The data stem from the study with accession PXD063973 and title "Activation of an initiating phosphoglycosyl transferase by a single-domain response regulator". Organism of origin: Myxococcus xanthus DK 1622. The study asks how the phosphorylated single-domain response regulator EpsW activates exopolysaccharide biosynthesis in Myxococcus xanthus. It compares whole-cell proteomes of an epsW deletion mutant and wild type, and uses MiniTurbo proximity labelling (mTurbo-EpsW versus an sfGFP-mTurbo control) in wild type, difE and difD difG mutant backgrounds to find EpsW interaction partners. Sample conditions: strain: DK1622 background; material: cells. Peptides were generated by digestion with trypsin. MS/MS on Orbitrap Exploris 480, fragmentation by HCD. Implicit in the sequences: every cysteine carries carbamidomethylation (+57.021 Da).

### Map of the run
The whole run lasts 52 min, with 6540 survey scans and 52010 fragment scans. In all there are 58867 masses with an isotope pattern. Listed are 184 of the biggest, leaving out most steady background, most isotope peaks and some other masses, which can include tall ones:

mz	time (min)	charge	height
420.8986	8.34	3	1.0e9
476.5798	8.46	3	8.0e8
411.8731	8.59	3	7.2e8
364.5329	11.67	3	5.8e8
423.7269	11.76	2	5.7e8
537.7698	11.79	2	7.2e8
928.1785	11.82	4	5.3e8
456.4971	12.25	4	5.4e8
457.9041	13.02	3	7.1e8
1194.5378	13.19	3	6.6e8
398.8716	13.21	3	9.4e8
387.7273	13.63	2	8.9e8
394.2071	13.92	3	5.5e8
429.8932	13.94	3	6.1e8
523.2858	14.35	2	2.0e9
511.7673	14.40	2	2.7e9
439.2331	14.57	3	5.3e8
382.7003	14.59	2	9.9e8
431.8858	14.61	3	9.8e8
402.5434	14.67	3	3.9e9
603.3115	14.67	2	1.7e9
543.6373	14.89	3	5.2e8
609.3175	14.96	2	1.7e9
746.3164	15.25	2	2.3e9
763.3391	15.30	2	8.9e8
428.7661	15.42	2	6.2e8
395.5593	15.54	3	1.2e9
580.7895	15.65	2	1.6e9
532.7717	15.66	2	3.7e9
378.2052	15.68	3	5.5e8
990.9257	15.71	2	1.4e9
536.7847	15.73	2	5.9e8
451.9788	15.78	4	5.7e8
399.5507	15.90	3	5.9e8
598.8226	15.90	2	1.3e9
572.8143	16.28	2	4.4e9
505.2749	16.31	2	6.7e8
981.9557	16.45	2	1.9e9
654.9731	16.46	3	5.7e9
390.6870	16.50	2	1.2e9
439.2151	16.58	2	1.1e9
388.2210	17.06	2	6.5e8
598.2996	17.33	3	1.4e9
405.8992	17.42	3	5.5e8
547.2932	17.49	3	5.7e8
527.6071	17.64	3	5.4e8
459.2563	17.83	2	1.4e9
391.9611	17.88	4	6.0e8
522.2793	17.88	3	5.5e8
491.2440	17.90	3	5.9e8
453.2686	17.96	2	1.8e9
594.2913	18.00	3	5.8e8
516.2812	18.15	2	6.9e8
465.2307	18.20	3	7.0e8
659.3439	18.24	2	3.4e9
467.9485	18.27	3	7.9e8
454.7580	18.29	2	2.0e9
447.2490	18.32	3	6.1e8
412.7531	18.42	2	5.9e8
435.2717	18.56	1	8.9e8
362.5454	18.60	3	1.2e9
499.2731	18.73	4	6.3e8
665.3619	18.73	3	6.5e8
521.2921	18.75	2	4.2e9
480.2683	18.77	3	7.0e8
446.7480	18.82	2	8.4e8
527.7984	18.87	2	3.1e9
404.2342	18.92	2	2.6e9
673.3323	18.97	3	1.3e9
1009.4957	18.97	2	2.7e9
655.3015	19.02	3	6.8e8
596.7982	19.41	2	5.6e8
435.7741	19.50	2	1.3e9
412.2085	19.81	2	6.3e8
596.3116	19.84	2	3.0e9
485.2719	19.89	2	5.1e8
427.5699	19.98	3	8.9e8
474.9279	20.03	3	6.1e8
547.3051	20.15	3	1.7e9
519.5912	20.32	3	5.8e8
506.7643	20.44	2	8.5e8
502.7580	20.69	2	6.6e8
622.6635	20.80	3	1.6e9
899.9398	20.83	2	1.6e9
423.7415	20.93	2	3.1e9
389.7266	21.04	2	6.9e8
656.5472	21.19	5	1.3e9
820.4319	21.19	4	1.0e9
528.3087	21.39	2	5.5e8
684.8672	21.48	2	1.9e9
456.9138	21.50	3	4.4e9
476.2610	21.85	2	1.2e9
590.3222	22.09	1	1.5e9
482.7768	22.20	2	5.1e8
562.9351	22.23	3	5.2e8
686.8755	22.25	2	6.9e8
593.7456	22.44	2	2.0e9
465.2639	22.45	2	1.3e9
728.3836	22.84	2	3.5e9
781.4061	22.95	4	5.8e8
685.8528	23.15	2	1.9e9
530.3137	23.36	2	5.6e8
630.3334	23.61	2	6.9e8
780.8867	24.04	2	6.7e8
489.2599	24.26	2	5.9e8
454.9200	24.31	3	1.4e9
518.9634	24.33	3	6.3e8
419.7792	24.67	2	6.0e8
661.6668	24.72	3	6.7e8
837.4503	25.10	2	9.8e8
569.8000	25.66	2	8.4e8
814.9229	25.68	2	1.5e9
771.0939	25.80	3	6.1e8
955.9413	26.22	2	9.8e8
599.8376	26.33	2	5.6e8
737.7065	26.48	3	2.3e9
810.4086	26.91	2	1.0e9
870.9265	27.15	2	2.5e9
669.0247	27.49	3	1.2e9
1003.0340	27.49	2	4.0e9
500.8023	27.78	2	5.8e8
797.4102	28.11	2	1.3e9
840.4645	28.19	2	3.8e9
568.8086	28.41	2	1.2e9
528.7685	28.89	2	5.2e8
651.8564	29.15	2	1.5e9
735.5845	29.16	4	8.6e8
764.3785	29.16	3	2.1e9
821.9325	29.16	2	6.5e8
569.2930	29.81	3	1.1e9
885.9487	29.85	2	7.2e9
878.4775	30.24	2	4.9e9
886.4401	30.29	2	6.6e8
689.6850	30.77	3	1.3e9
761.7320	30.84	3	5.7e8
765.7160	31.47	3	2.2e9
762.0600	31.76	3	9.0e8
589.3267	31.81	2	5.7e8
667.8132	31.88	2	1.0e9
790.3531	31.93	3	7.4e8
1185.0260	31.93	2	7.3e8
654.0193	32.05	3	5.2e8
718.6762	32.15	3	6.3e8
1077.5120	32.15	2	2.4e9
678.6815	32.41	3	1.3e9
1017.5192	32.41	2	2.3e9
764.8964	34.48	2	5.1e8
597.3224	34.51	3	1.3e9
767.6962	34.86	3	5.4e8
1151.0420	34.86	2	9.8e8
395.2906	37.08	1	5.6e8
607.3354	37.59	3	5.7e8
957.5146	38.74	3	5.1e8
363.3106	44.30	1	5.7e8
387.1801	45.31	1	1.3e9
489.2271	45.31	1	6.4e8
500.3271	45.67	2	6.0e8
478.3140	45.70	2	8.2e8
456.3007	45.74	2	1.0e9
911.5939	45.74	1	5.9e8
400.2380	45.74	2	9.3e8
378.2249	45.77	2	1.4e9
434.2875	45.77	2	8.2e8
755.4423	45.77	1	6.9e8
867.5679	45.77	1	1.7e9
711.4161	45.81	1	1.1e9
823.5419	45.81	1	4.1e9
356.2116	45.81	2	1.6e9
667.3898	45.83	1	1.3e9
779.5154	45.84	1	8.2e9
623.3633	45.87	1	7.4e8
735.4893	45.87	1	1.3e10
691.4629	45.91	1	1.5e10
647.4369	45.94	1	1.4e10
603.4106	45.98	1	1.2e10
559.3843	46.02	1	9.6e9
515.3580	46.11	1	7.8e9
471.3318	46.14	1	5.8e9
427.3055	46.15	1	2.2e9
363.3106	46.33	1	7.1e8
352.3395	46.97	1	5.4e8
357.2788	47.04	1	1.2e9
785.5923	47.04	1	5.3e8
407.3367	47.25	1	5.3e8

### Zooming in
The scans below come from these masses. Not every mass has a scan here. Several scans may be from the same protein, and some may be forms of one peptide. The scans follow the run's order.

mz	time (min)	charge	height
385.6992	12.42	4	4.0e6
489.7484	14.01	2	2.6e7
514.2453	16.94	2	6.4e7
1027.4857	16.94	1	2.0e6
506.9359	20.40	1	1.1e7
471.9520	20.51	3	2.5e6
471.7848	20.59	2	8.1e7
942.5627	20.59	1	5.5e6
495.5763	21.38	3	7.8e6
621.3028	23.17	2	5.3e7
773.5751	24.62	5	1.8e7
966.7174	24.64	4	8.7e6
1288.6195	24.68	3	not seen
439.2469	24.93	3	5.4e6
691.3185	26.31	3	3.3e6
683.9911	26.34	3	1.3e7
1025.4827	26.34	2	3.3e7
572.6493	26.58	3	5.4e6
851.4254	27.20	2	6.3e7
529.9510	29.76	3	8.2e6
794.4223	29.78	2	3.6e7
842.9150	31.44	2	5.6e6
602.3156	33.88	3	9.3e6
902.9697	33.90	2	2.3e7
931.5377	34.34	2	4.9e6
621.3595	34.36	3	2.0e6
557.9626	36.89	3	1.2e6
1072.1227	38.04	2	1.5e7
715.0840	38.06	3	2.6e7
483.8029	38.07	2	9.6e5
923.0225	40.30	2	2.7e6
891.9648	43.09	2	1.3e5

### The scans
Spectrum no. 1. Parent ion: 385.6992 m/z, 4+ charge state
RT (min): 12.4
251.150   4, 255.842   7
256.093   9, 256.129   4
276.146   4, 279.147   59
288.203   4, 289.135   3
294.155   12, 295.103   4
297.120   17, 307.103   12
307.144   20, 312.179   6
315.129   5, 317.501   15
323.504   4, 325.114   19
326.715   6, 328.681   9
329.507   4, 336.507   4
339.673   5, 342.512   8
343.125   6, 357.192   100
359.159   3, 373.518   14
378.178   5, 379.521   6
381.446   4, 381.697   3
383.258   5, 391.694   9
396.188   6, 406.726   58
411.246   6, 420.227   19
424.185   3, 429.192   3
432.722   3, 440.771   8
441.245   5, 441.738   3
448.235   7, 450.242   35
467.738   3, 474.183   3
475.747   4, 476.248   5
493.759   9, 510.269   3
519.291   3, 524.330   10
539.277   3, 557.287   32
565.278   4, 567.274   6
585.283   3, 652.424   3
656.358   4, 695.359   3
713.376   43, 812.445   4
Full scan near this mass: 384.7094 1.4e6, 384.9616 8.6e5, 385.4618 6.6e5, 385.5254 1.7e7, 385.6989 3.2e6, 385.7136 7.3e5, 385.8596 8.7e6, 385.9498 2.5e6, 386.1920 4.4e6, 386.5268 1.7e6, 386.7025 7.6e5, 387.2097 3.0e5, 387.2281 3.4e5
Proposed peptides: {"KDDDGEDLKLVHR": "probable, 90%"}
Ion assignments: 312.179 [y(2)] | 411.246 [y(3)] | 524.330 [y(4)] | 652.424 [y(5)] | 326.715 [y(5)^2] | 383.258 [y(6)^2] | 255.842 [y(6)^3] | 440.771 [y(7)^2] | 359.159 [b(3)] | 474.183 [b(4)] | 565.278 [b(10)^2] | 381.446 [p-17^4] | 381.697 [p-17^4 13C]

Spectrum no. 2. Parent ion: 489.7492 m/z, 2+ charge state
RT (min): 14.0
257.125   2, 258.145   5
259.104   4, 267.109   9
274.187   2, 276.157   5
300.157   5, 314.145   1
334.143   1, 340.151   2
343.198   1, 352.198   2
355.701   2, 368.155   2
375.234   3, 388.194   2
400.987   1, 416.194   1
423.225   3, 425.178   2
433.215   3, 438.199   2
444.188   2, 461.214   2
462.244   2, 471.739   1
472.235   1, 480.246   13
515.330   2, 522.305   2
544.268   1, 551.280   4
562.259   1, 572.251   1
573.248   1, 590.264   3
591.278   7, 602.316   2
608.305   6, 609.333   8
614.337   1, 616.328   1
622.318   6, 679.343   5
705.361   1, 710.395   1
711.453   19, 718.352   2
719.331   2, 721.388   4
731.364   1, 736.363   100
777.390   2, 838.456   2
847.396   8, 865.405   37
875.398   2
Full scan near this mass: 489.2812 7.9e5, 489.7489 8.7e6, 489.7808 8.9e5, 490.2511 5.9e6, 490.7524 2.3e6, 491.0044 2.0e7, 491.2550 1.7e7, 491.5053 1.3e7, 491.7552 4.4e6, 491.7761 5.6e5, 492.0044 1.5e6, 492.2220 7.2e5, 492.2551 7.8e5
Proposed peptides: {"LEGAQGFEK": "secure, 99%"}
Ion assignments: 276.157 [y(2)] | 423.225 [y(3)] | 480.246 [y(4)] | 608.305 [y(5)] | 679.343 [y(6)] | 736.363 [y(7)] | 865.405 [y(8)] | 300.157 [b(3)] | 258.145 [y(2)-18] | 591.278 [y(5)-17] | 718.352 [y(7)-18] | 719.331 [y(7)-17] | 847.396 [y(8)-18] | 257.125 [GAQ internal] | 314.145 [GAQG internal] | 334.143 [GFE internal]

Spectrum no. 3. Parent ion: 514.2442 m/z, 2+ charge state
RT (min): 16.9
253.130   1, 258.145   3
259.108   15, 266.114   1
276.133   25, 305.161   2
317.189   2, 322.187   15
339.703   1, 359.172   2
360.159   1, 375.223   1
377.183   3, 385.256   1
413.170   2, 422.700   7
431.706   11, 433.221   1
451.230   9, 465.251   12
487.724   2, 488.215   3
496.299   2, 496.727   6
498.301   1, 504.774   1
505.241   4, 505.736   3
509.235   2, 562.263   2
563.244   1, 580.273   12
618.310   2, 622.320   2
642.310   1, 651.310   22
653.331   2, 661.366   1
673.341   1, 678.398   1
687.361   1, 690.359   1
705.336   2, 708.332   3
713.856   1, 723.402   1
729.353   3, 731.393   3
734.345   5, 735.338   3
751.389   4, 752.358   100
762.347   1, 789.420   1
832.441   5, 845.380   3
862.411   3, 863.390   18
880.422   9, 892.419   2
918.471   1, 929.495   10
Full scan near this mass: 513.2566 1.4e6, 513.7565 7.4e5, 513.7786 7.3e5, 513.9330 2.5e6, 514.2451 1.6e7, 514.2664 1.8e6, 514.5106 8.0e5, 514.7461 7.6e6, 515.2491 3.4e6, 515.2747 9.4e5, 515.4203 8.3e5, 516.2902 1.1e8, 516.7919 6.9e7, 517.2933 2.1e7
Proposed peptides: {"FQTAEEFR": "secure, 99%"}
Ion assignments: 322.187 [y(2)] | 451.230 [y(3)] | 580.273 [y(4)] | 651.310 [y(5)] | 752.358 [y(6)] | 880.422 [y(7)] | 276.133 [b(2)] | 377.183 [b(3)] | 305.161 [y(2)-17] | 433.221 [y(3)-18] | 562.263 [y(4)-18] | 563.244 [y(4)-17] | 734.345 [y(6)-18] | 735.338 [y(6)-17] | 862.411 [y(7)-18] | 863.390 [y(7)-17] | 431.706 [y(7)-18^2] | 259.108 [b(2)-17] | 359.172 [b(3)-18] | 360.159 [b(3)-17] | 505.241 [p-18^2] | 505.736 [p-17^2]

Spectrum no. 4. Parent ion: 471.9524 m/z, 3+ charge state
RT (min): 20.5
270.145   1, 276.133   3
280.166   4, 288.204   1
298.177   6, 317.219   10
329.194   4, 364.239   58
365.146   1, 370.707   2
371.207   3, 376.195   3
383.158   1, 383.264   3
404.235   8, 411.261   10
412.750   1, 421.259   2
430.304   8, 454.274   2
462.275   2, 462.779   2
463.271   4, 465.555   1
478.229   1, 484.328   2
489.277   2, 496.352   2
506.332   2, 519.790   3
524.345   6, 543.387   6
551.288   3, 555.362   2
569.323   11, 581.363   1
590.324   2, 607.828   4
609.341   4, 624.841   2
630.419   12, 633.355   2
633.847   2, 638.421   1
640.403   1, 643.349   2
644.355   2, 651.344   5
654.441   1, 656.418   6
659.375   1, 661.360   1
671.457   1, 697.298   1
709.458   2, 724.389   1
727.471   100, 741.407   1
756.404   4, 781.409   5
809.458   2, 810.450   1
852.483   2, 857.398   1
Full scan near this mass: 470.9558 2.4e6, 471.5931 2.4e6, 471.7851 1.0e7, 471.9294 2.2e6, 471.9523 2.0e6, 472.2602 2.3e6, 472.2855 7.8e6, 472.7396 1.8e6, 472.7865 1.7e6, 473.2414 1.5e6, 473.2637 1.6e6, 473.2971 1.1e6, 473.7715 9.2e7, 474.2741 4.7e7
Proposed peptides: {"LSAAKTNPSIILGK at M+1": "probable, 85%", "something else": "outside chance, 15%"}
Ion assignments: 317.219 [y(3)] | 430.304 [y(4)] | 543.387 [y(5)] | 630.419 [y(6)] | 727.471 [y(7)] | 364.239 [y(7)^2] | 421.259 [y(8)^2] | 709.458 [y(7)-18] | 412.750 [y(8)-17^2] | 462.779 [y(9)-18^2] | 463.271 [y(9)-17^2] | 280.166 [PSI-18 internal] | 298.177 [PSI internal] | 411.261 [PSII internal] | 524.345 [PSIIL internal] | 581.363 [PSIILG internal]

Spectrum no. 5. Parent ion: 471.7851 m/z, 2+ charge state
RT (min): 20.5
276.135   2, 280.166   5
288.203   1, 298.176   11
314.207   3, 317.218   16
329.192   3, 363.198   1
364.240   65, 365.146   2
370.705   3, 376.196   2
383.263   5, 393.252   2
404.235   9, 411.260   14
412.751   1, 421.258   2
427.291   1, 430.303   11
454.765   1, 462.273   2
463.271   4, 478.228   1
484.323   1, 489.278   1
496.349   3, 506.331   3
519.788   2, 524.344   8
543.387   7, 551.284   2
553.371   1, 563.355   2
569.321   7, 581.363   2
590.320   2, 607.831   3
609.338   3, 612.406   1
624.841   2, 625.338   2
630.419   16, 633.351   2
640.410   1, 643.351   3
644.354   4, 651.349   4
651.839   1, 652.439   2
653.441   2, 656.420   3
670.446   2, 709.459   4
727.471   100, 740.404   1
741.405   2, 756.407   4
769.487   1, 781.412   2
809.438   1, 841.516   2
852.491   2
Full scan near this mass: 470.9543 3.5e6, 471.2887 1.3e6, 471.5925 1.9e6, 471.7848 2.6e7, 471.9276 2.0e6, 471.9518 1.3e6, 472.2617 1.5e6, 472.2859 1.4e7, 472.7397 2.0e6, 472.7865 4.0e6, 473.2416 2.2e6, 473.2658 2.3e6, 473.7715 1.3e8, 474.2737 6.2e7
Proposed peptides: {"TNPSIILGK": "secure, 99%"}
Ion assignments: 317.218 [y(3)] | 430.303 [y(4)] | 543.387 [y(5)] | 630.419 [y(6)] | 727.471 [y(7)] | 364.240 [y(7)^2] | 841.516 [y(8)] | 421.258 [y(8)^2] | 612.406 [y(6)-18] | 709.459 [y(7)-18] | 412.751 [y(8)-17^2] | 463.271 [p-17^2] | 280.166 [PSI-18 internal] | 298.176 [PSI internal] | 314.207 [SII internal] | 411.260 [PSII internal] | 427.291 [SIIL internal] | 524.344 [PSIIL internal] | 581.363 [PSIILG internal]

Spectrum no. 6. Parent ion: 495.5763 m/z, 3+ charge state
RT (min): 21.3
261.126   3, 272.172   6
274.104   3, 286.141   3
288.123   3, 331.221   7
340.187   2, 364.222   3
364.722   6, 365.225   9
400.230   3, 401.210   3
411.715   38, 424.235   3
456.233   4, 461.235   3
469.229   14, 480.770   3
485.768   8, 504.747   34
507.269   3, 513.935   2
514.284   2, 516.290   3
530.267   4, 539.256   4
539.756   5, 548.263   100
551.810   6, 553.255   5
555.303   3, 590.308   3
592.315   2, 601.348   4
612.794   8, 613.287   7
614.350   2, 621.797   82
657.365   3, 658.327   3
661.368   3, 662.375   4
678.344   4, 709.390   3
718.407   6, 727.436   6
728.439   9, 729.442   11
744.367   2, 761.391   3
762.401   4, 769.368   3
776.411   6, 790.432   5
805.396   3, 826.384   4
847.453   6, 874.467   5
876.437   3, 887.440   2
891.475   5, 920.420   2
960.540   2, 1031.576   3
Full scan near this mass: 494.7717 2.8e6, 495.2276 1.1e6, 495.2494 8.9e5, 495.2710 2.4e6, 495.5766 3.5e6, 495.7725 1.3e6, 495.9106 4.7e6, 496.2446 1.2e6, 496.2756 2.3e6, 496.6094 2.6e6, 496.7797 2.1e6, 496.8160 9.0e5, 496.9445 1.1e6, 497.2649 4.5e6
Proposed peptides: {"ELFSADFQSERR": "secure, 99%"}
Ion assignments: 331.221 [y(2)] | 411.715 [y(6)^2] | 469.229 [y(7)^2] | 504.747 [y(8)^2] | 621.797 [y(10)^2] | 678.344 [y(11)^2] | 658.327 [y(5)-17] | 805.396 [y(6)-17] | 539.256 [y(9)-18^2] | 539.756 [y(9)-17^2] | 612.794 [y(10)-18^2] | 613.287 [y(10)-17^2] | 530.267 [b(5)-18] | 920.420 [b(8)-18] | 274.104 [SAD internal]

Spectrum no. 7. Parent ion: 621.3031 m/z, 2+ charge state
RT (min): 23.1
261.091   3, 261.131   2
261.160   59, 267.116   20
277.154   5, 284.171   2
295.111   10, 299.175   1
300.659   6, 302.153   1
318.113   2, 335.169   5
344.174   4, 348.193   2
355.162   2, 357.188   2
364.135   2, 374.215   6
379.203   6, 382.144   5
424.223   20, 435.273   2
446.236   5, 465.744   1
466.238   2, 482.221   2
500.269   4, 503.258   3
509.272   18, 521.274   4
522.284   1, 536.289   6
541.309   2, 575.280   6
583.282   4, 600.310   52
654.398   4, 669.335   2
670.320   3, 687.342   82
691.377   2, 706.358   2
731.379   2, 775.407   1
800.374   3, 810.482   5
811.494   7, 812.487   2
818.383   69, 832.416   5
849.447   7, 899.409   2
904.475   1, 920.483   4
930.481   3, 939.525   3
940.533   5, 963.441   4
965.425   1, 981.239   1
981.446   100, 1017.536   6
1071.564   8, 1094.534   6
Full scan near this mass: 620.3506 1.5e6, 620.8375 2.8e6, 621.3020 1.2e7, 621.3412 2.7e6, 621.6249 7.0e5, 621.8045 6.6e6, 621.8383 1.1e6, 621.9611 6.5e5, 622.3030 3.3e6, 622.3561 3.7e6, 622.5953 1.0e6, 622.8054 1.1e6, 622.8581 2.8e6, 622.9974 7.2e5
Proposed peptides: {"FLYMSPEQAR": "secure, 99%"}
Ion assignments: 374.215 [y(3)] | 503.258 [y(4)] | 600.310 [y(5)] | 300.659 [y(5)^2] | 687.342 [y(6)] | 344.174 [y(6)^2] | 818.383 [y(7)] | 981.446 [y(8)] | 1094.534 [y(9)] | 261.160 [b(2)] | 424.223 [b(3)] | 357.188 [y(3)-17] | 583.282 [y(5)-17] | 669.335 [y(6)-18] | 670.320 [y(6)-17] | 335.169 [y(6)-18^2] | 800.374 [y(7)-18] | 963.441 [y(8)-18] | 482.221 [y(8)-18^2] | 267.116 [YM-28 internal] | 277.154 [LY internal] | 295.111 [YM internal] | 355.162 [PEQ internal] | 364.135 [YMS-18 internal] | 382.144 [YMS internal]
Probable co-eluting peptide: AVMEGVLSGLHK, 2+, precursor 620.84. Ions: 284.171 [y(2)] | 302.153 [b(3)] | 541.309 [y(5)] | 654.398 [y(6)] | 810.482 [y(8)] | 939.525 [y(9)]

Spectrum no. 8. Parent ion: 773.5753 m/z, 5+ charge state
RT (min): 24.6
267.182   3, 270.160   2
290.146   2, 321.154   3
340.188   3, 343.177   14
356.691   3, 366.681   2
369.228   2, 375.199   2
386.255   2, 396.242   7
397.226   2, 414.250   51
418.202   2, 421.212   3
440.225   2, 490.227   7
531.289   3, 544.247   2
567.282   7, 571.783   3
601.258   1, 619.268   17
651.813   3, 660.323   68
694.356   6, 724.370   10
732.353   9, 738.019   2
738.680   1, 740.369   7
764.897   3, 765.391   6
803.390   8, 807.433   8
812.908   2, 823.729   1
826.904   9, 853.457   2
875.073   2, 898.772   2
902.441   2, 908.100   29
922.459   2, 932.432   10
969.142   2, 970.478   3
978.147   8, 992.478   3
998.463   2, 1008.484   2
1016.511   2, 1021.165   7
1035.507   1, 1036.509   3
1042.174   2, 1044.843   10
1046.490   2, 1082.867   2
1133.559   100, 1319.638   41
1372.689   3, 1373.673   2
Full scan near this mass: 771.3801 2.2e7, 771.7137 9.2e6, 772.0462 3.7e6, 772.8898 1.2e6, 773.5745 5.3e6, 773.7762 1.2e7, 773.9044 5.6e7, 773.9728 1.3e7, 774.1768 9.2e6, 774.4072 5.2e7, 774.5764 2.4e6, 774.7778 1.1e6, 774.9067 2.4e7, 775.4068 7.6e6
Proposed peptides: {"SREGGGPVTDGETRPGVPMDESTRPGVPIEALEDEAR": "probable, 90%"}
Ion assignments: 375.199 [y(3)] | 490.227 [y(4)] | 619.268 [y(5)] | 732.353 [y(6)] | 366.681 [y(6)^2] | 803.390 [y(7)] | 932.432 [y(8)] | 571.783 [y(10)^2] | 992.478 [y(18)^2] | 738.019 [y(20)^3] | 1008.484 [y(28)^3] | 1042.174 [y(29)^3] | 544.247 [b(6)] | 321.154 [b(7)^2] | 740.369 [b(8)] | 421.212 [b(9)^2] | 826.904 [b(17)^2] | 998.463 [b(20)^2] | 875.073 [b(26)^3] | 908.100 [b(27)^3] | 978.147 [b(29)^3] | 1021.165 [b(30)^3] | 1044.843 [b(31)^3] | 601.258 [y(5)-18] | 340.188 [PIE internal]

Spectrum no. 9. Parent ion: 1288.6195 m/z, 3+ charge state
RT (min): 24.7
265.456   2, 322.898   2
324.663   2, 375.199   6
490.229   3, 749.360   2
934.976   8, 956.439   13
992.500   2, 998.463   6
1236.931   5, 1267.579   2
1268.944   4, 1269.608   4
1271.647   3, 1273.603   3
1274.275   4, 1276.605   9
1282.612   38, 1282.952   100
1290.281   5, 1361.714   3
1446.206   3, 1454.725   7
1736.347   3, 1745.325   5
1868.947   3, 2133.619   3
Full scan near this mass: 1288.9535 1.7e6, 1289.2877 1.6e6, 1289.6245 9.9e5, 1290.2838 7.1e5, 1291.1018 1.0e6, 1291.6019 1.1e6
The same neutral mass as scan 8, in a different charge state and at about the same time. Shared peaks include that scan's b(20)^2, y(3), y(4) and y(18)^2.
Proposed peptides: {"SREGGGPVTDGETRPGVPMDESTRPGVPIEALEDEAR": "uncertain, 60%", "something else": "uncertain, 40%"}
Ion assignments: 375.199 [y(3)] | 490.229 [y(4)] | 1868.947 [y(17)] | 934.976 [y(17)^2] | 992.500 [y(18)^2] | 1454.725 [y(27)^2] | 956.439 [b(10)] | 998.463 [b(20)^2] | 1745.325 [b(34)^2] | 1446.206 [y(27)-17^2] | 1736.347 [b(34)-18^2] | 1282.612 [p-18^3] | 1282.952 [p-17^3]

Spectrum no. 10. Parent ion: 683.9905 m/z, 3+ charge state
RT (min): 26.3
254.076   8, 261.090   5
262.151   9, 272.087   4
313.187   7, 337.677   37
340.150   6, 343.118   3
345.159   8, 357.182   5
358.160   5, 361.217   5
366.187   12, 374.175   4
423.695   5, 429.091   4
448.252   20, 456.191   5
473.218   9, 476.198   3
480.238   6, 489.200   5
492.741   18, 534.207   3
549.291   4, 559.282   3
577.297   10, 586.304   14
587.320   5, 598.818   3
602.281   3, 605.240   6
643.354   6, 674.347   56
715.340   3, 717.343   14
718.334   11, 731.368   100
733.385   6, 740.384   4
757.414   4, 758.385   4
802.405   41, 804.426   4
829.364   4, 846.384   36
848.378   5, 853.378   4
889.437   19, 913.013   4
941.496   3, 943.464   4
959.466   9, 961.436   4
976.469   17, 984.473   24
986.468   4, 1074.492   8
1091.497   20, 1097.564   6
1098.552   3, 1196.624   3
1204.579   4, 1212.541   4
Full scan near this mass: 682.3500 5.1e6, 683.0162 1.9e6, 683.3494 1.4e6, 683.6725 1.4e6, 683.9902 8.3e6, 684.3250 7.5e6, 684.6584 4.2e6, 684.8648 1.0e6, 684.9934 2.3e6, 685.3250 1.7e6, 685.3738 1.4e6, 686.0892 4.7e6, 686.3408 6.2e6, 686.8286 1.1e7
Proposed peptides: {"LQACLMEIDSSAGPESVSR": "secure, 99%"}
Ion assignments: 262.151 [y(2)] | 361.217 [y(3)] | 448.252 [y(4)] | 577.297 [y(5)] | 674.347 [y(6)] | 337.677 [y(6)^2] | 731.368 [y(7)] | 366.187 [y(7)^2] | 802.405 [y(8)] | 889.437 [y(9)] | 976.469 [y(10)] | 1091.497 [y(11)] | 1204.579 [y(12)] | 313.187 [b(3)] | 473.218 [b(4)] | 586.304 [b(5)] | 717.343 [b(6)] | 846.384 [b(7)] | 959.466 [b(8)] | 1074.492 [b(9)] | 559.282 [y(5)-18] | 357.182 [y(7)-18^2] | 456.191 [b(4)-17] | 829.364 [b(7)-17] | 261.090 [ME internal] | 340.150 [EID-18 internal] | 345.159 [ACL internal] | 358.160 [EID internal] | 374.175 [LME internal] | 476.198 [ACLM internal] | 489.200 [MEID internal] | 534.207 [CLME internal]
Probable co-eluting peptide: YGGEEFAVVLPEDGPDKAR, 3+, precursor 683.67. Ions: 643.354 [y(6)] | 853.378 [b(8)] | 984.473 [y(9)] | 1097.564 [y(10)] | 1196.624 [y(11)]

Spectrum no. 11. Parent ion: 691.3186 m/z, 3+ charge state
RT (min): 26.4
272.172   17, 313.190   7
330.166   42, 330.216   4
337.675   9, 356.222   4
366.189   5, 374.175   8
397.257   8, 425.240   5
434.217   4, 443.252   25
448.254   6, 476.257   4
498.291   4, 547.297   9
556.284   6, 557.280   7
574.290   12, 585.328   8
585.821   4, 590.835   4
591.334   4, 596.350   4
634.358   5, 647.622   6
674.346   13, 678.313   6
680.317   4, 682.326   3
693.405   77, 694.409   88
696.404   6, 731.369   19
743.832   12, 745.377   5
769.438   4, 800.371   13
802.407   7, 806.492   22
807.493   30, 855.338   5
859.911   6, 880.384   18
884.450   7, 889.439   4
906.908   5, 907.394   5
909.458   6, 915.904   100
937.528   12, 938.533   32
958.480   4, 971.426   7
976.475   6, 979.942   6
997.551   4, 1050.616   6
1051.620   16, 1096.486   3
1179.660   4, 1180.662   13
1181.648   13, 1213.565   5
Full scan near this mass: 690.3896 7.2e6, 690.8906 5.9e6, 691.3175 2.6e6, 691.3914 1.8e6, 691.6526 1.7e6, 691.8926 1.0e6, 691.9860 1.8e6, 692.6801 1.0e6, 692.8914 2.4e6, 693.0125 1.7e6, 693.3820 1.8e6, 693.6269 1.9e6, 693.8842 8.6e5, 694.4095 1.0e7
Compared with scan 10, this peptide measures about 21.98 Da heavier. Recurring here: scan 10's y(4), y(6), y(6)^2, y(7), y(7)^2, y(8), y(9) and y(10). Moved by the same mass: that scan's b(9) to 1096.486.
Proposed peptides: {"LQACLMEIDSSAGPESVSR + a sodium ion in place of a proton (+21.982 Da) (site open)": "probable, 90%"}
Ion assignments: 448.254 [y(4)] | 674.346 [y(6)] | 337.675 [y(6)^2] | 731.369 [y(7)] | 366.189 [y(7)^2] | 802.407 [y(8)] | 889.439 [y(9)] | 976.475 [y(10)] | 678.313 [y(13)^2] | 743.832 [y(14)^2] | 800.371 [y(15)^2] | 880.384 [y(16)^2] | 915.904 [y(17)^2] | 979.942 [y(18)^2] | 313.190 [b(3)] | 1096.486 [b(9)] | 906.908 [y(17)-18^2] | 907.394 [y(17)-17^2] | 971.426 [y(18)-17^2]

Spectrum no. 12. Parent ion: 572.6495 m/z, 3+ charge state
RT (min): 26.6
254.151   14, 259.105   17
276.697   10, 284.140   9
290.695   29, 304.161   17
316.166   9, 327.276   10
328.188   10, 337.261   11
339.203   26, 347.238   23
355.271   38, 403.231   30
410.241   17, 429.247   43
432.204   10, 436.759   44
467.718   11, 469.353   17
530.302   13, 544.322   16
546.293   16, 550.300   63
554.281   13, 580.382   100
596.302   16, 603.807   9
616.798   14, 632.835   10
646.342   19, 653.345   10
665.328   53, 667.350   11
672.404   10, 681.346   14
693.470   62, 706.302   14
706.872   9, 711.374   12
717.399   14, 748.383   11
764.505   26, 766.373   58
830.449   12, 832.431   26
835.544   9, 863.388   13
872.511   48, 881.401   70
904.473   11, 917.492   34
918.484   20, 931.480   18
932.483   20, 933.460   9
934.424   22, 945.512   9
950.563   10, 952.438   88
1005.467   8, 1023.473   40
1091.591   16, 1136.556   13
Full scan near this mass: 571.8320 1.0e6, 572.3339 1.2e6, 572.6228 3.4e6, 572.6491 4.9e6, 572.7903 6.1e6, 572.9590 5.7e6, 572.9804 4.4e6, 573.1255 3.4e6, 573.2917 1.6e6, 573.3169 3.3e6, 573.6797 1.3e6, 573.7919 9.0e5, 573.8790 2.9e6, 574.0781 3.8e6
Proposed peptides: {"KILPQLAADTDFVER": "secure, 99%"}
Ion assignments: 304.161 [y(2)] | 403.231 [y(3)] | 550.300 [y(4)] | 665.328 [y(5)] | 766.373 [y(6)] | 881.401 [y(7)] | 952.438 [y(8)] | 1023.473 [y(9)] | 1136.556 [y(10)] | 681.346 [y(12)^2] | 355.271 [b(3)] | 580.382 [b(5)] | 290.695 [b(5)^2] | 693.470 [b(6)] | 347.238 [b(6)^2] | 764.505 [b(7)] | 835.544 [b(8)] | 950.563 [b(9)] | 863.388 [y(7)-18] | 432.204 [y(7)-18^2] | 934.424 [y(8)-18] | 467.718 [y(8)-18^2] | 1005.467 [y(9)-18] | 337.261 [b(3)-18] | 327.276 [a(3)] | 339.203 [LPQ internal] | 410.241 [PQLA internal] | 596.302 [PQLAAD internal]

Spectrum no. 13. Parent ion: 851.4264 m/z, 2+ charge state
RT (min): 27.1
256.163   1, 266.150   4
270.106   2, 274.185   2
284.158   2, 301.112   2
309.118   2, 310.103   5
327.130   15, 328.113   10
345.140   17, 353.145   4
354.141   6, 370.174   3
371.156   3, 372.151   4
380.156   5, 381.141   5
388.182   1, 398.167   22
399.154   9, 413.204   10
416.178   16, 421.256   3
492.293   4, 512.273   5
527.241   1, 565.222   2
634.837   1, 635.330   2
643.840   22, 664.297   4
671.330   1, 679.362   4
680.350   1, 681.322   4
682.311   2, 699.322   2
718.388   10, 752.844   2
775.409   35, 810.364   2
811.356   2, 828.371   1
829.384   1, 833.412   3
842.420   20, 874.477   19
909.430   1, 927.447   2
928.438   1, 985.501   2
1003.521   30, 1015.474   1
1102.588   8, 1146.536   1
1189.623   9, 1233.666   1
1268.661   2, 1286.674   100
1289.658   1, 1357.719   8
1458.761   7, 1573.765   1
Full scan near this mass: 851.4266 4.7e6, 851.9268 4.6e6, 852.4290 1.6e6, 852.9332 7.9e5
Proposed peptides: {"QDTAPSVEVGPEAFVR": "secure, 99%"}
Ion assignments: 274.185 [y(2)] | 421.256 [y(3)] | 492.293 [y(4)] | 718.388 [y(6)] | 775.409 [y(7)] | 874.477 [y(8)] | 1003.521 [y(9)] | 1102.588 [y(10)] | 1189.623 [y(11)] | 1286.674 [y(12)] | 643.840 [y(12)^2] | 1357.719 [y(13)] | 679.362 [y(13)^2] | 1458.761 [y(14)] | 345.140 [b(3)] | 416.178 [b(4)] | 828.371 [b(8)] | 927.447 [b(9)] | 985.501 [y(9)-18] | 1268.661 [y(12)-18] | 634.837 [y(12)-18^2] | 635.330 [y(12)-17^2] | 327.130 [b(3)-18] | 328.113 [b(3)-17] | 398.167 [b(4)-18] | 399.154 [b(4)-17] | 681.322 [b(7)-18] | 810.364 [b(8)-18] | 909.430 [b(9)-18] | 388.182 [a(4)] | 842.420 [p-18^2] | 266.150 [PSV-18 internal] | 284.158 [PSV internal] | 413.204 [PSVE internal] | 512.273 [PSVEV internal]

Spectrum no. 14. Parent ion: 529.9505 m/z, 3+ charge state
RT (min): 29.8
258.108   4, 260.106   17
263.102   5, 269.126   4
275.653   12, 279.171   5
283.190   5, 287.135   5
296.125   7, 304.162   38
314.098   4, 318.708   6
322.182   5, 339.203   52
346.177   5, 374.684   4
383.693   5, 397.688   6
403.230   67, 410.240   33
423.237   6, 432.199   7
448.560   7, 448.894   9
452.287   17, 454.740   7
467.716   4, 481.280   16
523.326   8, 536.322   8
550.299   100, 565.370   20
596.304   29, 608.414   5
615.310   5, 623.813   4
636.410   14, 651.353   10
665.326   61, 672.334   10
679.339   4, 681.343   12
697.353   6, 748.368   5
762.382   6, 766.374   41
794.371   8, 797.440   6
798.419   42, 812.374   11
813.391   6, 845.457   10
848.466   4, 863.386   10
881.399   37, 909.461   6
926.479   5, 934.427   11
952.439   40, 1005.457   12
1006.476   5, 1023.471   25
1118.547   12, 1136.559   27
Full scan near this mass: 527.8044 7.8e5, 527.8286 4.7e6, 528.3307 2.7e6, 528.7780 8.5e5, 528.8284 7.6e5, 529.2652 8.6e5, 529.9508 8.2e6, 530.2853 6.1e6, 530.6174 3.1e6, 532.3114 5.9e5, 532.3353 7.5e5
Against scan 12, the neutral mass is about 128.10 Da lighter. Shared peaks include that scan's y(4), y(5), y(6), y(7), y(8), y(9), y(10) and y(12)^2. Shifted by that mass: scan 12's b(5) to 452.287 (b(4) here), b(6) to 565.370 (b(5) here), b(7) to 636.410 (b(6) here).
Proposed peptides: {"ILPQLAADTDFVER": "secure, 99%"}
Ion assignments: 304.162 [y(2)] | 403.230 [y(3)] | 550.299 [y(4)] | 275.653 [y(4)^2] | 665.326 [y(5)] | 766.374 [y(6)] | 383.693 [y(6)^2] | 881.399 [y(7)] | 952.439 [y(8)] | 1023.471 [y(9)] | 1136.559 [y(10)] | 681.343 [y(12)^2] | 452.287 [b(4)] | 565.370 [b(5)] | 636.410 [b(6)] | 287.135 [y(2)-17] | 748.368 [y(6)-18] | 374.684 [y(6)-18^2] | 863.386 [y(7)-18] | 432.199 [y(7)-18^2] | 934.427 [y(8)-18] | 467.716 [y(8)-18^2] | 1005.457 [y(9)-18] | 1118.547 [y(10)-18] | 623.813 [y(11)-18^2] | 672.334 [y(12)-18^2] | 608.414 [a(6)] | 258.108 [AAD internal] | 263.102 [DF internal] | 339.203 [LPQ internal] | 410.240 [PQLA internal] | 481.280 [PQLAA internal] | 596.304 [PQLAAD internal]

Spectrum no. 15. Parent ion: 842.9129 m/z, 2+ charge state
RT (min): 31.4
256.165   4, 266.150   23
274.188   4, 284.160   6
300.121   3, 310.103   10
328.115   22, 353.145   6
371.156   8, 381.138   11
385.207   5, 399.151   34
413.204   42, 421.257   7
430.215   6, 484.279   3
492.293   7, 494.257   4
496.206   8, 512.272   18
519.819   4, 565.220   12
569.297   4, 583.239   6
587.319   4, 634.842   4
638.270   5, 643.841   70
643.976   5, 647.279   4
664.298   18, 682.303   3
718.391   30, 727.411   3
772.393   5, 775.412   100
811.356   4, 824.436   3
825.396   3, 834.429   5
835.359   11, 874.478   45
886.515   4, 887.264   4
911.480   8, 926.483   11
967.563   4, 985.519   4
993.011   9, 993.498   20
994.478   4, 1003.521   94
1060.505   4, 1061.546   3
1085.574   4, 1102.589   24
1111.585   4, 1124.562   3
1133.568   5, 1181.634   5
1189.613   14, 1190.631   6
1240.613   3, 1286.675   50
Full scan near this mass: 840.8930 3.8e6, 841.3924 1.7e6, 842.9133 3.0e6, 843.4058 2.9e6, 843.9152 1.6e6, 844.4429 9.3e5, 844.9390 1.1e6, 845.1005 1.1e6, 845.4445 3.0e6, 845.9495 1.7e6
Against scan 13, the neutral mass is about 17.03 Da lighter. Recurring here: scan 13's y(6), y(7), y(8), y(9), y(10), y(11), y(12) and y(12)^2. Moved by the same mass: that scan's b(3) to 328.115, b(4) to 399.151, b(8) to 811.356.
Proposed peptides: {"(-17.03)-QDTAPSVEVGPEAFVR": "secure, 99%"}
Ion assignments: 274.188 [y(2)] | 421.257 [y(3)] | 492.293 [y(4)] | 718.391 [y(6)] | 775.412 [y(7)] | 874.478 [y(8)] | 1003.521 [y(9)] | 1102.589 [y(10)] | 1189.613 [y(11)] | 1286.675 [y(12)] | 643.841 [y(12)^2] | 328.115 [b(3)] | 399.151 [b(4)] | 496.206 [b(5)] | 583.239 [b(6)] | 682.303 [b(7)] | 811.356 [b(8)] | 985.519 [y(9)-18] | 1085.574 [y(10)-17] | 634.842 [y(12)-18^2] | 310.103 [b(3)-18] | 381.138 [b(4)-18] | 565.220 [b(6)-18] | 664.298 [b(7)-18] | 300.121 [a(3)] | 371.156 [a(4)] | 266.150 [PSV-18 internal] | 284.160 [PSV internal] | 385.207 [VEVG internal] | 413.204 [PSVE internal] | 512.272 [PSVEV internal] | 569.297 [PSVEVG internal]

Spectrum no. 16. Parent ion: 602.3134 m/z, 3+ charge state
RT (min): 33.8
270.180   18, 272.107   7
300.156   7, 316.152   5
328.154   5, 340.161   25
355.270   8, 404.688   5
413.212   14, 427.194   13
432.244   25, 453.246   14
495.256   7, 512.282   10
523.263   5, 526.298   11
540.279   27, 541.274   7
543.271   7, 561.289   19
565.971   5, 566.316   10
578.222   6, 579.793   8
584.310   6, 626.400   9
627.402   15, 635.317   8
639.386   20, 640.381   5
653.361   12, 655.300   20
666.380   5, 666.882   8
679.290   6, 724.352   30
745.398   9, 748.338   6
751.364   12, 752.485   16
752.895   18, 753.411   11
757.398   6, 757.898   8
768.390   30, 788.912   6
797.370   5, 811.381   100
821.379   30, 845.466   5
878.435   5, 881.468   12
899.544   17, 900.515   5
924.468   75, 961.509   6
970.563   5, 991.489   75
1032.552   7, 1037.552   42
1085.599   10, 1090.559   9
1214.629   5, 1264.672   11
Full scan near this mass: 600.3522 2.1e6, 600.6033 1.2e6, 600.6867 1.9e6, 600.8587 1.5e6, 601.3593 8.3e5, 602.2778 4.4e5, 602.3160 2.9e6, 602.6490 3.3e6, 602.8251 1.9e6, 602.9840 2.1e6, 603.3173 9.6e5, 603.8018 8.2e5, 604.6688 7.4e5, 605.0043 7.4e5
Proposed peptides: {"DISPQNILISYEGEVK": "secure, 99%"}
Ion assignments: 432.244 [y(4)] | 561.289 [y(5)] | 724.352 [y(6)] | 811.381 [y(7)] | 924.468 [y(8)] | 1037.552 [y(9)] | 1264.672 [y(11)] | 745.398 [y(13)^2] | 788.912 [y(14)^2] | 845.466 [y(15)^2] | 316.152 [b(3)] | 655.300 [b(6)] | 768.390 [b(7)] | 881.468 [b(8)] | 543.271 [y(5)-18] | 751.364 [b(7)-17] | 340.161 [PQN internal] | 427.194 [SPQN internal] | 453.246 [PQNI internal]

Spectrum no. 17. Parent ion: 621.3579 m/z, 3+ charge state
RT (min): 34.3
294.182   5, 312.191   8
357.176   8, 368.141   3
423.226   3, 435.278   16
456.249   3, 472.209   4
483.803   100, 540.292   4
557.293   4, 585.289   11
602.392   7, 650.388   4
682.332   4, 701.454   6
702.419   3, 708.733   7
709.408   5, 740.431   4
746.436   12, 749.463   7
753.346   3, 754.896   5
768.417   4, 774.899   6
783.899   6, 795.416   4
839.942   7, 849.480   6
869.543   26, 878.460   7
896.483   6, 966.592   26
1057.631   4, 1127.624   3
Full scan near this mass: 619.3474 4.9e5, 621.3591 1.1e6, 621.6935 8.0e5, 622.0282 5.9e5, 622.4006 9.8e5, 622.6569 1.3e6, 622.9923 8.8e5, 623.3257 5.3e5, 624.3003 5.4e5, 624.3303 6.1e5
Proposed peptides: {"LDQVEPLTPPAVTALVAK": "secure, 99%"}
Ion assignments: 602.392 [y(6)] | 701.454 [y(7)] | 869.543 [y(9)] | 435.278 [y(9)^2] | 966.592 [y(10)] | 483.803 [y(10)^2] | 357.176 [b(3)] | 456.249 [b(4)] | 585.289 [b(5)] | 682.332 [b(6)] | 795.416 [b(7)] | 896.483 [b(8)] | 878.460 [b(8)-18] | 557.293 [a(5)] | 294.182 [PLT-18 internal] | 312.191 [PLT internal]

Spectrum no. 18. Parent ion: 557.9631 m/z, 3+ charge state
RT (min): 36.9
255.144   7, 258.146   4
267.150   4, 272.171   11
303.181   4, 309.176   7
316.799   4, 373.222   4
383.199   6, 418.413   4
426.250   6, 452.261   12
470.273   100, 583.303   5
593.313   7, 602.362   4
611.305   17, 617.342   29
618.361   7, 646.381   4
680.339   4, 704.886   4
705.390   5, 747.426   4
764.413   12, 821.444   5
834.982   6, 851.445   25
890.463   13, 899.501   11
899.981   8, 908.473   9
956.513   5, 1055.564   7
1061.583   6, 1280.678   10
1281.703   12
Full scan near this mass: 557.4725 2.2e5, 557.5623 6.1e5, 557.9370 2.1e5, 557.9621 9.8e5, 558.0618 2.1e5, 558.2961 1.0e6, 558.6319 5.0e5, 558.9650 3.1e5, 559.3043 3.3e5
Proposed peptides: {"LDGPVEPLSFFPTPR": "secure, 99%"}
Ion assignments: 272.171 [y(2)] | 373.222 [y(3)] | 470.273 [y(4)] | 617.342 [y(5)] | 309.176 [y(5)^2] | 764.413 [y(6)] | 851.445 [y(7)] | 1061.583 [y(9)] | 383.199 [b(4)] | 611.305 [b(6)] | 821.444 [b(8)] | 908.473 [b(9)] | 255.144 [y(2)-17] | 452.261 [y(4)-18] | 890.463 [b(9)-18] | 258.146 [a(3)]

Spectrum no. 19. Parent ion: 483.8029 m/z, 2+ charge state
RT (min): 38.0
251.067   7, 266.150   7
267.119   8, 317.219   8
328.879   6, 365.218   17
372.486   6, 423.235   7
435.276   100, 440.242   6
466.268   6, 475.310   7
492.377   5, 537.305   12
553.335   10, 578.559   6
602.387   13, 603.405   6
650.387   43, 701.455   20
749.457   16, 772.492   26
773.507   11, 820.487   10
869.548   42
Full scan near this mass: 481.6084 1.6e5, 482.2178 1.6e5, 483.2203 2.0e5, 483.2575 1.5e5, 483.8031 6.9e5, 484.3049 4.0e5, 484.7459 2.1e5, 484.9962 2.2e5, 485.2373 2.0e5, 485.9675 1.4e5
Relative to scan 17, this peptide measures about 895.46 Da lighter. The peaks in common include that scan's y(6), y(7), y(9) and y(9)^2.
Proposed peptides: {"PPAVTALVAK": "secure, 99%"}
Ion assignments: 317.219 [y(3)] | 602.387 [y(6)] | 701.455 [y(7)] | 772.492 [y(8)] | 869.548 [y(9)] | 435.276 [y(9)^2] | 266.150 [b(3)] | 365.218 [b(4)] | 466.268 [b(5)] | 537.305 [b(6)] | 650.387 [b(7)] | 749.457 [b(8)] | 820.487 [b(9)] | 553.335 [PAVTAL internal]

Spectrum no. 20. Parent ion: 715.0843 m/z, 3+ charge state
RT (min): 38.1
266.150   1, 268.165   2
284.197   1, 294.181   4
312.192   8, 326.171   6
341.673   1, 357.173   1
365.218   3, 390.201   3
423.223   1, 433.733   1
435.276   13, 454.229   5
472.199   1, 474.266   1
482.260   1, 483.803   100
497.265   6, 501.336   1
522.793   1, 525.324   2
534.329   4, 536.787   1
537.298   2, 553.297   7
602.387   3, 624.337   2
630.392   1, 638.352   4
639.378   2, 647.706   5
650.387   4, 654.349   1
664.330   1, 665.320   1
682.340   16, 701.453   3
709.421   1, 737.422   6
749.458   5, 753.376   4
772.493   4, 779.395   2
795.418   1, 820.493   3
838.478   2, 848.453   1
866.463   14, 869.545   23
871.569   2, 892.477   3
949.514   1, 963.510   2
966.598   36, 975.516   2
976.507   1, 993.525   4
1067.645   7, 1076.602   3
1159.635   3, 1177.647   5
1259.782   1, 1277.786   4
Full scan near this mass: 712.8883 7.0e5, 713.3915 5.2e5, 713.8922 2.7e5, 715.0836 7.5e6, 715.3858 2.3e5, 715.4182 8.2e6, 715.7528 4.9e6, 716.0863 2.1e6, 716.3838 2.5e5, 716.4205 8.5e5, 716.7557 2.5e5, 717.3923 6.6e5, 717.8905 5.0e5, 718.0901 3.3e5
Against scan 17, the neutral mass is about 281.18 Da heavier. The peaks in common include scan 17's y(6), y(7), y(9), y(9)^2, y(10) and y(10)^2. Moved by the same mass: scan 17's b(3) to 638.352 (b(6) here), b(4) to 737.422 (b(7) here), b(5) to 866.463 (b(8) here), b(6) to 963.510 (b(9) here), b(7) to 1076.602 (b(10) here).
Proposed peptides: {"IAPLDQVEPLTPPAVTALVAK": "secure, 99%"}
Ion assignments: 501.336 [y(5)] | 602.387 [y(6)] | 701.453 [y(7)] | 772.493 [y(8)] | 869.545 [y(9)] | 435.276 [y(9)^2] | 966.598 [y(10)] | 483.803 [y(10)^2] | 1067.645 [y(11)] | 534.329 [y(11)^2] | 1277.786 [y(13)] | 638.352 [b(6)] | 737.422 [b(7)] | 866.463 [b(8)] | 963.510 [b(9)] | 1076.602 [b(10)] | 1177.647 [b(11)] | 525.324 [y(11)-18^2] | 1259.782 [y(13)-18] | 630.392 [y(13)-18^2] | 848.453 [b(8)-18] | 1159.635 [b(11)-18] | 709.421 [a(7)] | 266.150 [PPA internal] | 268.165 [PAV internal] | 284.197 [ALV internal] | 294.181 [PLT-18 internal] | 312.192 [PLT internal] | 326.171 [PLD internal] | 365.218 [PPAV internal] | 454.229 [PLDQ internal] | 553.297 [PLDQV internal] | 682.340 [PLDQVE internal]

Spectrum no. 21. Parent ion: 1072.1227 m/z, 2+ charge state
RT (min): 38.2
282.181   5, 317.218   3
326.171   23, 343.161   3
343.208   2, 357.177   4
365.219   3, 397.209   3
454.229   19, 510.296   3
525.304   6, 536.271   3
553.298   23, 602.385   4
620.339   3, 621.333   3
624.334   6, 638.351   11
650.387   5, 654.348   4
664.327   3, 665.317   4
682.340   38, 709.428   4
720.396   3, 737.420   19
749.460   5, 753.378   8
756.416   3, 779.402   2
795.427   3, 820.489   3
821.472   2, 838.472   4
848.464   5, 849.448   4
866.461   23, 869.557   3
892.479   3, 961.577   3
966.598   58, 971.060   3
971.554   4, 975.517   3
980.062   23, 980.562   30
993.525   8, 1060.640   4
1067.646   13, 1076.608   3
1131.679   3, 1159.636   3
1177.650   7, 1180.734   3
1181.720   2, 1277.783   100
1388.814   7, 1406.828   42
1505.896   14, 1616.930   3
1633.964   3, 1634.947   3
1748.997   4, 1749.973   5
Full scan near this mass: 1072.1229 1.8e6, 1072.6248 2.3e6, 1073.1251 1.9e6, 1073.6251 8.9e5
The same neutral mass as scan 20, in a different charge state and at about the same time. Recurring here: that scan's b(8), b(10), b(11), y(6), y(9), y(10), y(11) and y(13).
Proposed peptides: {"IAPLDQVEPLTPPAVTALVAK": "secure, 99%"}
Ion assignments: 317.218 [y(3)] | 602.385 [y(6)] | 869.557 [y(9)] | 966.598 [y(10)] | 1067.646 [y(11)] | 1180.734 [y(12)] | 1277.783 [y(13)] | 1406.828 [y(14)] | 1505.896 [y(15)] | 1633.964 [y(16)] | 1748.997 [y(17)] | 980.062 [y(19)^2] | 282.181 [b(3)] | 510.296 [b(5)] | 638.351 [b(6)] | 737.420 [b(7)] | 866.461 [b(8)] | 1076.608 [b(10)] | 1177.650 [b(11)] | 1388.814 [y(14)-18] | 1616.930 [y(16)-17] | 971.060 [y(19)-18^2] | 971.554 [y(19)-17^2] | 620.339 [b(6)-18] | 621.333 [b(6)-17] | 720.396 [b(7)-17] | 849.448 [b(8)-17] | 1159.636 [b(11)-18] | 709.428 [a(7)] | 838.472 [a(8)] | 326.171 [PLD internal] | 343.161 [DQV internal] | 357.177 [LDQ internal] | 365.219 [PPAV internal] | 397.209 [APLD internal] | 454.229 [PLDQ internal] | 553.298 [PLDQV internal] | 682.340 [PLDQVE internal] | 980.562 [y(19)^2 13C]

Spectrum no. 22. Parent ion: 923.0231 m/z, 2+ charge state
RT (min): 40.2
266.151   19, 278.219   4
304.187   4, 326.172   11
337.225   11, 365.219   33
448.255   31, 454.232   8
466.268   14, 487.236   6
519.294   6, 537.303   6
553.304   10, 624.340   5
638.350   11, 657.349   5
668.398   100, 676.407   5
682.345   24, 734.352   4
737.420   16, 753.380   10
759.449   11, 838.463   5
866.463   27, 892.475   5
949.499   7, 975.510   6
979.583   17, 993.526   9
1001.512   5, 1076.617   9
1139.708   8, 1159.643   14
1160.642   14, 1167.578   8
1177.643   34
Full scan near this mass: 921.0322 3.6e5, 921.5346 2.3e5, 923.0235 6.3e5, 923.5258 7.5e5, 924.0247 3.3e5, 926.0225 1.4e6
Against scan 21, the neutral mass is about 298.20 Da lighter. The peaks in common include scan 21's b(6), b(7), b(8) and b(11). Shifted by that mass: scan 21's y(6) to 304.187 (y(3) here), y(10) to 668.398 (y(7) here), y(13) to 979.583 (y(10) here).
Proposed peptides: {"IAPLDQVEPLTPPAVTAL": "probable, 90%"}
Ion assignments: 304.187 [y(3)] | 668.398 [y(7)] | 979.583 [y(10)] | 638.350 [b(6)] | 737.420 [b(7)] | 866.463 [b(8)] | 1177.643 [b(11)] | 1159.643 [b(11)-18] | 838.463 [a(8)] | 266.151 [PPA internal] | 326.172 [PLD internal] | 365.219 [PPAV internal] | 454.232 [PLDQ internal] | 466.268 [PPAVT internal] | 537.303 [PPAVTA internal] | 682.345 [PLDQVE internal] | 1160.642 [b(11)-18 13C]

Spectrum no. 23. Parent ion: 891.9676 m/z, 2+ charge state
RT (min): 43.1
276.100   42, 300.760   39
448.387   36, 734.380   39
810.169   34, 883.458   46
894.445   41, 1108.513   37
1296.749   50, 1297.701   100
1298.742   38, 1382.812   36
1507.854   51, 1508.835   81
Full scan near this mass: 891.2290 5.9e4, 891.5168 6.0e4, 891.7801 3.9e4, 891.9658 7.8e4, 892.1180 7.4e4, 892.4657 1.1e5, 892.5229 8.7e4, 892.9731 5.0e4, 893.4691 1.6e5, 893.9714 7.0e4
Proposed peptides: unidentified

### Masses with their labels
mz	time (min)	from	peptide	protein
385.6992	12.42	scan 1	KDDDGEDLKLVHR	Serine/threonine protein kinase (Q1CY31)
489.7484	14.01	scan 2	LEGAQGFEK	Serine/threonine protein kinase (Q1CY31)
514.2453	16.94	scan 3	FQTAEEFR	Serine/threonine protein kinase (Q1CY31)
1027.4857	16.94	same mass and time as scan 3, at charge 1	FQTAEEFR	Serine/threonine protein kinase (Q1CY31)
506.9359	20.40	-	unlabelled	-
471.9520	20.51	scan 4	LSAAKTNPSIILGK at M+1	Serine/threonine protein kinase (Q1CY31)
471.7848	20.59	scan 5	TNPSIILGK	Serine/threonine protein kinase (Q1CY31)
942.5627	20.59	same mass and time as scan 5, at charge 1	TNPSIILGK	Serine/threonine protein kinase (Q1CY31)
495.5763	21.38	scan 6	ELFSADFQSERR	Serine/threonine protein kinase (Q1CY31)
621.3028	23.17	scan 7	FLYMSPEQAR	Serine/threonine protein kinase (Q1CY31)
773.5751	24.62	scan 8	SREGGGPVTDGETRPGVPMDESTRPGVPIEALEDEAR	Serine/threonine protein kinase (Q1CY31)
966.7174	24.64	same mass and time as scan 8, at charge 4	SREGGGPVTDGETRPGVPMDESTRPGVPIEALEDEAR	Serine/threonine protein kinase (Q1CY31)
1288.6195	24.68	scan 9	SREGGGPVTDGETRPGVPMDESTRPGVPIEALEDEAR (uncertain)	Serine/threonine protein kinase (Q1CY31), if the peptide is right
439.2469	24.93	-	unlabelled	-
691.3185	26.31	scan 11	LQACLMEIDSSAGPESVSR and a sodium ion in place of a proton (+21.982 Da), position not fixed by the fragments	Serine/threonine protein kinase (Q1CY31)
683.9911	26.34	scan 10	LQACLMEIDSSAGPESVSR	Serine/threonine protein kinase (Q1CY31)
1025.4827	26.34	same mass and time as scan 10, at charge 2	LQACLMEIDSSAGPESVSR	Serine/threonine protein kinase (Q1CY31)
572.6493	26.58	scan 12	KILPQLAADTDFVER	Serine/threonine protein kinase (Q1CY31)
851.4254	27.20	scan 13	QDTAPSVEVGPEAFVR	Serine/threonine protein kinase (Q1CY31)
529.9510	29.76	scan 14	ILPQLAADTDFVER	Serine/threonine protein kinase (Q1CY31)
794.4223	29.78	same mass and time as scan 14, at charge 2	ILPQLAADTDFVER	Serine/threonine protein kinase (Q1CY31)
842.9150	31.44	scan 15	(-17.03)-QDTAPSVEVGPEAFVR	Serine/threonine protein kinase (Q1CY31)
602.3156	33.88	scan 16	DISPQNILISYEGEVK	Serine/threonine protein kinase (Q1CY31)
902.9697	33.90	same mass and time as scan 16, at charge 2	DISPQNILISYEGEVK	Serine/threonine protein kinase (Q1CY31)
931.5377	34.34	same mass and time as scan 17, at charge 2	LDQVEPLTPPAVTALVAK	Serine/threonine protein kinase (Q1CY31)
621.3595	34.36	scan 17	LDQVEPLTPPAVTALVAK	Serine/threonine protein kinase (Q1CY31)
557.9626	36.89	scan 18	LDGPVEPLSFFPTPR	Serine/threonine protein kinase (Q1CY31)
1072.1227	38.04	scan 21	IAPLDQVEPLTPPAVTALVAK	Serine/threonine protein kinase (Q1CY31)
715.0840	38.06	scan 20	IAPLDQVEPLTPPAVTALVAK	Serine/threonine protein kinase (Q1CY31)
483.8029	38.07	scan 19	PPAVTALVAK	Serine/threonine protein kinase (Q1CY31)
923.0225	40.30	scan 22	IAPLDQVEPLTPPAVTAL	Serine/threonine protein kinase (Q1CY31)
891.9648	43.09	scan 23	unlabelled	-

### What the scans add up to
- Scans 1, 2, 3, 4, 5, 6, 7, 8, 10, 11, 12, 13, 14, 15, 16, 17, 18, 19, 20, 21 and 22: 18 peptides of Serine/threonine protein kinase (MXAN_6570, Q1CY31). These scans cover residues 58-66, 72-86, 164-192, 203-226, 270-290, 300-307, 310-328, 332-343, 386-437 and 443-458 of its 1243 residues. Scan 9 may belong here too.